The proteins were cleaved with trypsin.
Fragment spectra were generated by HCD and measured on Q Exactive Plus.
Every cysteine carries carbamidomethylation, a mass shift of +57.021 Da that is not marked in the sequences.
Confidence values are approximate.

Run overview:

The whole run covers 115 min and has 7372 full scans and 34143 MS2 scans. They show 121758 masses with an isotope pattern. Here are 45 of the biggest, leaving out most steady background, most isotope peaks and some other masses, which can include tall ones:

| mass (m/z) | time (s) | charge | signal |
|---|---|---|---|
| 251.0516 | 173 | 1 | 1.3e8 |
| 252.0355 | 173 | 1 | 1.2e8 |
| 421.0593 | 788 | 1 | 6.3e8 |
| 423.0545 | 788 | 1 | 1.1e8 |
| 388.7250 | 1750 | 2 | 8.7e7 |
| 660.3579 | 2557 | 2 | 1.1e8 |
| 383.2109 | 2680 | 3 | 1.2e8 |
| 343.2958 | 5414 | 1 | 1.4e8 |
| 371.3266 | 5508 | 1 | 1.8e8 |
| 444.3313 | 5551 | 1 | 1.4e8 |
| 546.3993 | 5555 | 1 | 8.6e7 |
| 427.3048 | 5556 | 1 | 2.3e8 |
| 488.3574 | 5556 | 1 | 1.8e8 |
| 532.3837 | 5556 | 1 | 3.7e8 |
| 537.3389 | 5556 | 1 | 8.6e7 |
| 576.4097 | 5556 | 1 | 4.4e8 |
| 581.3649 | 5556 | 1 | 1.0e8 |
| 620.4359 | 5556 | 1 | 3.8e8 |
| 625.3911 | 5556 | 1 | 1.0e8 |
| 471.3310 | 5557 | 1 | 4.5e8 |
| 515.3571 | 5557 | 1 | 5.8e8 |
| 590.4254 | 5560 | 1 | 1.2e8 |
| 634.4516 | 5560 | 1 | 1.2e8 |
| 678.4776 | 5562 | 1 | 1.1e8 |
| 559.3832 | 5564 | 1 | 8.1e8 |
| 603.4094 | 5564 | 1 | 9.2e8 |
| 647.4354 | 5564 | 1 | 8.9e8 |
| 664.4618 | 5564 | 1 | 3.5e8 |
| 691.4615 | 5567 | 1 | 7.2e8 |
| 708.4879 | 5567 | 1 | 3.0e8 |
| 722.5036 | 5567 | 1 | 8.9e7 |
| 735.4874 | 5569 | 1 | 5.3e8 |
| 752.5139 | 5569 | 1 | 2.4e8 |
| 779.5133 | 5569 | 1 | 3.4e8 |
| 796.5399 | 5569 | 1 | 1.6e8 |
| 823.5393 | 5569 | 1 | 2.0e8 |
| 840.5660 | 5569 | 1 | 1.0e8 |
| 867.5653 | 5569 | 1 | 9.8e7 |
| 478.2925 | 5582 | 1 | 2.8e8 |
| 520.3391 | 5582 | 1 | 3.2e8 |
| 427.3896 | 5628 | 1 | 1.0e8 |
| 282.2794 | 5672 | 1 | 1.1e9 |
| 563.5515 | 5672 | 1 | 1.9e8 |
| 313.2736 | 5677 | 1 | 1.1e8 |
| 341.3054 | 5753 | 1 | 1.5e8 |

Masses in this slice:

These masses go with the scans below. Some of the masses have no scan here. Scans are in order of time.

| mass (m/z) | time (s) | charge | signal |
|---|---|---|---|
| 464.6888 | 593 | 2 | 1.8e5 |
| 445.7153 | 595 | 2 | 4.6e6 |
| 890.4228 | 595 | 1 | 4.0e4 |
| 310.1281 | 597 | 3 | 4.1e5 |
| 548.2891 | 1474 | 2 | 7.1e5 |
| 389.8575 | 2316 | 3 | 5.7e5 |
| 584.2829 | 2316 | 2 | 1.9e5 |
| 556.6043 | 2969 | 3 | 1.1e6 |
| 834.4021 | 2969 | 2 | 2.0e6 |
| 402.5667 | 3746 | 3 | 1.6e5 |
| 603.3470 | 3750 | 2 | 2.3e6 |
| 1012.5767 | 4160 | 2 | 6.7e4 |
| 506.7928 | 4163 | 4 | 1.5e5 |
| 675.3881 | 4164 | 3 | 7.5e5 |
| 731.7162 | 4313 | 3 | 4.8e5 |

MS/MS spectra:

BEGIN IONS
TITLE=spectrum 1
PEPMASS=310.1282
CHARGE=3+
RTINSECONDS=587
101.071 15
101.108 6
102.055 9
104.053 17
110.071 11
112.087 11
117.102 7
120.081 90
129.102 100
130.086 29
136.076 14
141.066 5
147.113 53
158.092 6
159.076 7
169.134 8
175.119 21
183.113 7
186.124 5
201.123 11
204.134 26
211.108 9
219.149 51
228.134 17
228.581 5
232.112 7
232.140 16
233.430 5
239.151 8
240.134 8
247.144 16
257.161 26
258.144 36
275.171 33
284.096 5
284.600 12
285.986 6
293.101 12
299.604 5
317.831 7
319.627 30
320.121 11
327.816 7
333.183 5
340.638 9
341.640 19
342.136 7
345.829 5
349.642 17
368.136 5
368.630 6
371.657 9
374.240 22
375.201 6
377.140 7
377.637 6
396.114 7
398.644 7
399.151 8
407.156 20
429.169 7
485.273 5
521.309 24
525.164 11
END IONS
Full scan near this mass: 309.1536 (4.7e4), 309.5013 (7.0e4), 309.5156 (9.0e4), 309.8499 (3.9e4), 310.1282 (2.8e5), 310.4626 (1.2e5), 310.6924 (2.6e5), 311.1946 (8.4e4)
Identified fragments:
ion	m/z
y1	175.119
y2	232.140
y3	333.183
y6(2+)	371.657
y7(2+)	429.169
y1-NH3	158.092
a2	159.076
imm E	102.055
imm R-NH3	112.087
Call: ADLEETGR + a calcium ion in place of two protons (+37.947 Da) (site open)
Confidence in the match: low, 40%
Other contenders: -

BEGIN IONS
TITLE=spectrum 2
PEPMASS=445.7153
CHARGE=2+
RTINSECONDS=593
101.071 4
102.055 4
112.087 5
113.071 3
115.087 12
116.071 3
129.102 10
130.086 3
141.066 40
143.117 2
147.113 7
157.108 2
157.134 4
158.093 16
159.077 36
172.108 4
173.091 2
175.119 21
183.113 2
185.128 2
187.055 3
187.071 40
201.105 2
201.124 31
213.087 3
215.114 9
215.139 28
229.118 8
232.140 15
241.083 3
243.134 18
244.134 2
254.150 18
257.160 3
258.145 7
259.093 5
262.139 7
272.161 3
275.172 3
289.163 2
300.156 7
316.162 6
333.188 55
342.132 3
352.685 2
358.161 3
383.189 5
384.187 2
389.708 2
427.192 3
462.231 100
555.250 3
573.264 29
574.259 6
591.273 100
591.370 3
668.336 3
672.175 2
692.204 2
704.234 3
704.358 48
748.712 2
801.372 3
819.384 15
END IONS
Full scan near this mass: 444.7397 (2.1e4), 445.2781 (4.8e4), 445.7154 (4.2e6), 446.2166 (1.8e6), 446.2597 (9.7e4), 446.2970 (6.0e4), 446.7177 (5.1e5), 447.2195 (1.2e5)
Identified fragments:
ion	m/z
y1	175.119
y2	232.140
y3	333.188
y4	462.231
y5	591.273
y6	704.358
y6(2+)	352.685
y7	819.384
b2	187.071
b3	300.156
y1-H2O	157.108
y1-NH3	158.093
y2-NH3	215.114
y3-NH3	316.162
y5-H2O	573.264
y7-H2O	801.372
a2	159.077
a3	272.161
DL-CO internal	201.124
LE-CO internal	215.139
DL internal	229.118
EE-H2O internal	241.083
LE internal	243.134
EE internal	259.093
DLE internal	358.161
imm E	102.055
imm R-NH3	112.087
Call: ADLEETGR
Confidence in the match: high, 99%
Other contenders: -

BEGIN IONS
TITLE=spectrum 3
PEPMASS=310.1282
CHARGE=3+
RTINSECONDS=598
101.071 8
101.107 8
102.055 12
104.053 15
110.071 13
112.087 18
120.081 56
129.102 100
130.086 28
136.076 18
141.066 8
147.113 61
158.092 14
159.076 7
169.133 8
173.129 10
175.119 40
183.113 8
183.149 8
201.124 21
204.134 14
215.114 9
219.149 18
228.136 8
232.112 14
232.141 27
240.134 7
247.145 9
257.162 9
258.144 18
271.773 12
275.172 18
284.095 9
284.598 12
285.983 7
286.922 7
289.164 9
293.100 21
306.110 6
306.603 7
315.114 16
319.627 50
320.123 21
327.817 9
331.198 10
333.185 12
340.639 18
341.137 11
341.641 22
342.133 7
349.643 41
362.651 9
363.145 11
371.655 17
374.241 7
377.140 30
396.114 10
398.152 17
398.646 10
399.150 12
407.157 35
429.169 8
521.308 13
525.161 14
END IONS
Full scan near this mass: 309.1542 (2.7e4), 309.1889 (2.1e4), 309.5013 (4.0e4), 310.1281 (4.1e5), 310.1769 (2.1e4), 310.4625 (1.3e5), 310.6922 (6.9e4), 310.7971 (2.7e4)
Against scan 2, the neutral mass is about 37.95 Da heavier. Recurring here: that scan's y1, y2 and y3. Shifted by that mass, divided by the ion's charge: that scan's y6(2+) to 371.655.
Identified fragments:
ion	m/z
y1	175.119
y2	232.141
y3	333.185
y5(2+)	315.114
y6(2+)	371.655
y7(2+)	429.169
y1-NH3	158.092
y2-NH3	215.114
y5-H2O(2+)	306.110
y5-NH3(2+)	306.603
y6-H2O(2+)	362.651
y6-NH3(2+)	363.145
a2	159.076
imm E	102.055
imm R-NH3	112.087
Call: ADLEETGR, carrying a calcium ion in place of two protons (+37.947 Da) at an undetermined site
Confidence in the match: fairly high, 90%
Other contenders: -

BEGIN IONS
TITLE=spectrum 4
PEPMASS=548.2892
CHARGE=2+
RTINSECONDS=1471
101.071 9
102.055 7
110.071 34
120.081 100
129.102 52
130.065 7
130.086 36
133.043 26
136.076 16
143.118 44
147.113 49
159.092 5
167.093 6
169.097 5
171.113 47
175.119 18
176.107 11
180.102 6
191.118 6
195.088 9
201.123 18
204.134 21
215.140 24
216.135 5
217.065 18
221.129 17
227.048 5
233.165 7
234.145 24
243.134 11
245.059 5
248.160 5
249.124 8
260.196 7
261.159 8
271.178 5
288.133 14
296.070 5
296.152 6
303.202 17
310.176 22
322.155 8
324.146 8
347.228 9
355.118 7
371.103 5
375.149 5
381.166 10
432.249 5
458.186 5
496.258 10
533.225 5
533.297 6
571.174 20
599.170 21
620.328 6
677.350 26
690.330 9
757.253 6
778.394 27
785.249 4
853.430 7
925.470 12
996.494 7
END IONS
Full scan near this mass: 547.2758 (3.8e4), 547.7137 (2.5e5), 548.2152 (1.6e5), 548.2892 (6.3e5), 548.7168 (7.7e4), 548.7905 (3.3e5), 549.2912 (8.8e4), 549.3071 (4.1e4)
Identified fragments: nothing assigned
Call: no reliable match

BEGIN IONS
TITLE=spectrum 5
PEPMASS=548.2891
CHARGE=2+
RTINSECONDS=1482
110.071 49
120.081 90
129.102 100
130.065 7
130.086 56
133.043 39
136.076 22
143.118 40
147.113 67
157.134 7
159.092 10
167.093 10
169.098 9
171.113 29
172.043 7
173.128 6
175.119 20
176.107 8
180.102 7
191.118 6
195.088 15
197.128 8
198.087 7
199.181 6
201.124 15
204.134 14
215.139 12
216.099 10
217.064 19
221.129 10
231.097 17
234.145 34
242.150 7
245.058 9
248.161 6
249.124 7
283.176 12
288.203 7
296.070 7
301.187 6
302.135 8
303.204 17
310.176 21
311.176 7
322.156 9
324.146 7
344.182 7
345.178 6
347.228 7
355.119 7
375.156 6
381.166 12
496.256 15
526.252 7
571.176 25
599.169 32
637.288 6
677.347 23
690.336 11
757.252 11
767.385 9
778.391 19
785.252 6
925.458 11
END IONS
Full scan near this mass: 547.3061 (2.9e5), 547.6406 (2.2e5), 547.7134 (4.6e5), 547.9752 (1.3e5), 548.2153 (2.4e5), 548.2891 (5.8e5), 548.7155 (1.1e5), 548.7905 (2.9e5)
Identified fragments: nothing assigned
Call: no peptide assigned

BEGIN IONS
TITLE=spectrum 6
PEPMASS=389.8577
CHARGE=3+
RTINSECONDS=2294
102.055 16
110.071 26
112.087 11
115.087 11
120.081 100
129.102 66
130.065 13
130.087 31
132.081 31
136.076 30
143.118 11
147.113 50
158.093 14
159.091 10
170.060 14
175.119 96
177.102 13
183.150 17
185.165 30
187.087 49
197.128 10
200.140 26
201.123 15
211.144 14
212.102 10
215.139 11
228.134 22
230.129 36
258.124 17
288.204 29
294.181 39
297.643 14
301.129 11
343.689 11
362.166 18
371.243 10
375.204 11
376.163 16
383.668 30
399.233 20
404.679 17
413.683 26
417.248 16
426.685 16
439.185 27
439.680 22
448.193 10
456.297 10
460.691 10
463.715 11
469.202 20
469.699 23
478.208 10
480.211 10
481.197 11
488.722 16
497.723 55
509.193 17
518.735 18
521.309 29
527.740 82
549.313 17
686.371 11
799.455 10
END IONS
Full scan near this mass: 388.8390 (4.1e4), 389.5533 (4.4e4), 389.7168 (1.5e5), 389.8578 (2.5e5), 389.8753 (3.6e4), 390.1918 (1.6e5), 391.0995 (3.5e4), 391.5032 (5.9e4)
Identified fragments:
ion	m/z
y1	175.119
y2	288.204
y3	417.248
y6(2+)	413.683
y7(2+)	478.208
y8(2+)	527.740
y1-NH3	158.093
y3-H2O	399.233
y6-H2O(2+)	404.679
y7-H2O(2+)	469.202
y7-NH3(2+)	469.699
y8-H2O(2+)	518.735
a2	185.165
VELE[Cation:Ca] internal	509.193
imm E	102.055
imm R-NH3	112.087
Call: IVELEEELR + a calcium ion in place of two protons (+37.947 Da) (site open)
Confidence in the match: fairly high, 90%
Other contenders: -

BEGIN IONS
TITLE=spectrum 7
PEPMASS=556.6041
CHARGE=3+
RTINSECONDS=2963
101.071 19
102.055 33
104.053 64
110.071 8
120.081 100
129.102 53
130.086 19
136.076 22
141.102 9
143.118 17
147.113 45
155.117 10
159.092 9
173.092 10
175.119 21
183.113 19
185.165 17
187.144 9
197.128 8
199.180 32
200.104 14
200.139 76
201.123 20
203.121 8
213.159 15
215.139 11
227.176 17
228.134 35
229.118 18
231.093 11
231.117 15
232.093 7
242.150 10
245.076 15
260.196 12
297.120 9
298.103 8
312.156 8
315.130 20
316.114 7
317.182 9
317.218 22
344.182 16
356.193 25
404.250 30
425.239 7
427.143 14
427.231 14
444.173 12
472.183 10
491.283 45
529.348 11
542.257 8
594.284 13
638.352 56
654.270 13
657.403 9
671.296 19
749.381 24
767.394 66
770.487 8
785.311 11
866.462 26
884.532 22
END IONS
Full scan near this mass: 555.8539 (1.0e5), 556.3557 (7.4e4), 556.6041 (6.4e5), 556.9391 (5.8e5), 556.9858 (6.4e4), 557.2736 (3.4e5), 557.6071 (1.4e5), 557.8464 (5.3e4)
Identified fragments:
ion	m/z
y1	147.113
y2	260.196
y3	317.218
y4	404.250
y5	491.283
y6	638.352
y7	767.394
y8	866.462
b2	228.134
b3	356.193
b4	427.231
b5	542.257
b6	671.296
y1-H2O	129.102
y1-NH3	130.086
y7-H2O	749.381
b6-NH3	654.270
b7-NH3	785.311
a2	200.139
QA internal	200.104
VE-CO internal	201.123
MV-CO internal	203.121
VE internal	229.118
MV internal	231.117
SSG internal	232.093
IQ internal	242.150
DE internal	245.076
ADE-H2O internal	298.103
QAD internal	315.130
ADE internal	316.114
QADE internal	444.173
imm Q	101.071
imm E	102.055
imm M	104.053
imm F	120.081
Call: NIQADEMVEFSSGLK
Confidence in the match: high, 99%
Other contenders: -

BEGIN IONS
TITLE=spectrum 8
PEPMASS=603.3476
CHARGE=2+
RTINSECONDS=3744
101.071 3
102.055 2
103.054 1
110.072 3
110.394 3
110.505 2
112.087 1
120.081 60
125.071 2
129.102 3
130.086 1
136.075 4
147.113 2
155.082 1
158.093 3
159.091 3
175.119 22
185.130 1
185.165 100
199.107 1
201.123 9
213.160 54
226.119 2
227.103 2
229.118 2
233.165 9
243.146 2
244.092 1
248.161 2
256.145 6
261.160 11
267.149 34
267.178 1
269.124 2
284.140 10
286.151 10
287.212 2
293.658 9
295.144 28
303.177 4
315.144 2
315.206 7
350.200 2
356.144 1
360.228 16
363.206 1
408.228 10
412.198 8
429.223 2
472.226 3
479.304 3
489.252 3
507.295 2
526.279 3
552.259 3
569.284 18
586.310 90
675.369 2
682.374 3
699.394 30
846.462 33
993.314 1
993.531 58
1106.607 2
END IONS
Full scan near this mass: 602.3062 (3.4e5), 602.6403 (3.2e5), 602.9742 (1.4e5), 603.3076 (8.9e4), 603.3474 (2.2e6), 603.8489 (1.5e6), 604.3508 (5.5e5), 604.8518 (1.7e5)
Identified fragments:
ion	m/z
y1	175.119
y2	303.177
y3	489.252
y4	586.310
y4(2+)	293.658
y5	699.394
y5(2+)	350.200
y6	846.462
y7	993.531
y8	1106.607
b2	213.160
b3	360.228
b4	507.295
y1-NH3	158.093
y2-NH3	286.151
y3-NH3	472.226
y4-NH3	569.284
y5-NH3	682.374
a2	185.165
a4	479.304
IF-CO internal	233.165
PW-CO internal	256.145
IF internal	261.160
FF-CO internal	267.149
PW internal	284.140
FF internal	295.144
WQ internal	315.144
IFF internal	408.228
PWQ internal	412.198
imm Q	101.071
imm R-NH3	112.087
imm F	120.081
imm W	159.091
Call: VIFFLPWQR
Confidence in the match: high, 99%
Other contenders: -

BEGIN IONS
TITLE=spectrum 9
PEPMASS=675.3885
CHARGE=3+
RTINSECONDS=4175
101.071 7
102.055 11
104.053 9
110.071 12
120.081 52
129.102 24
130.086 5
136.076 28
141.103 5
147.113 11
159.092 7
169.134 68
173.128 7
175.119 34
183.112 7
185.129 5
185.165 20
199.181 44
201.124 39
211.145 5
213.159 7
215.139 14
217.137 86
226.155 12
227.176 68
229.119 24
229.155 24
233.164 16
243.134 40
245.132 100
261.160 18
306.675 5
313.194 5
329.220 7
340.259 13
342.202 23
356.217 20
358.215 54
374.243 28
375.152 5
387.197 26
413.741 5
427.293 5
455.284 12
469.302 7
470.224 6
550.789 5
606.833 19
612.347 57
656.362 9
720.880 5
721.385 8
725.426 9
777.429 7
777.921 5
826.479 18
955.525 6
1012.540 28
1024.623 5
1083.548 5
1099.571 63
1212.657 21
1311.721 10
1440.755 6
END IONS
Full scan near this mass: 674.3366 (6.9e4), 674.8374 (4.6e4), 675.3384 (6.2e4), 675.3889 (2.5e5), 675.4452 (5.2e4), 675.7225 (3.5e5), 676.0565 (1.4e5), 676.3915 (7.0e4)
Identified fragments:
ion	m/z
y1	175.119
y3	387.197
y5	612.347
y5(2+)	306.675
y6	725.426
y7	826.479
y7(2+)	413.741
y8	955.525
y9	1012.540
y10	1099.571
y11	1212.657
y11(2+)	606.833
y12	1311.721
y12(2+)	656.362
y13	1440.755
y13(2+)	720.880
y14(2+)	777.429
b2	245.132
b3	358.215
a2	217.137
IS-CO internal	173.128
IS-H2O internal	183.112
VI-CO internal	185.165
LL-CO internal	199.181
IS internal	201.124
LP internal	211.145
VI internal	213.159
TL internal	215.139
PK internal	226.155
LL internal	227.176
EV internal	229.119
LE internal	243.134
LLL internal	340.259
LEV internal	342.202
LLE internal	356.217
SGET internal	375.152
LLEV internal	455.284
LLLE internal	469.302
imm E	102.055
imm M	104.053
y13(2+) isotope	721.385
Call: LMLLLEVISGETLPKPDR
Confidence in the match: high, 99%
Other contenders: -

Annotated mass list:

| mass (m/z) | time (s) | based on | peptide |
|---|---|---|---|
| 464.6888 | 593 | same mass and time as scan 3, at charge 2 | ADLEETGR with a calcium ion in place of two protons (+37.947 Da); the site is not settled |
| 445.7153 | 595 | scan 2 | ADLEETGR |
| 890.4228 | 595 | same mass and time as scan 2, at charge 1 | ADLEETGR |
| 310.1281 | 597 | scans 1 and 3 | ADLEETGR plus a calcium ion in place of two protons (+37.947 Da), site not determined |
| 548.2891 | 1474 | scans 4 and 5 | unknown |
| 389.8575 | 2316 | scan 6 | IVELEEELR with a calcium ion in place of two protons (+37.947 Da) (unlocalised) |
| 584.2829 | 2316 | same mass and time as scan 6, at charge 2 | IVELEEELR with a calcium ion in place of two protons (+37.947 Da); the site is not settled |
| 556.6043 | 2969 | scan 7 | NIQADEMVEFSSGLK |
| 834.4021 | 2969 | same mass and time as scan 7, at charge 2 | NIQADEMVEFSSGLK |
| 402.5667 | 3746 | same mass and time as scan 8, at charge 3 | VIFFLPWQR |
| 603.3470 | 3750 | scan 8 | VIFFLPWQR |
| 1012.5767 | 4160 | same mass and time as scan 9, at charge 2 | LMLLLEVISGETLPKPDR |
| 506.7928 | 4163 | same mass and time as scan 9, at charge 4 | LMLLLEVISGETLPKPDR |
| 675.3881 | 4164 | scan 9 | LMLLLEVISGETLPKPDR |
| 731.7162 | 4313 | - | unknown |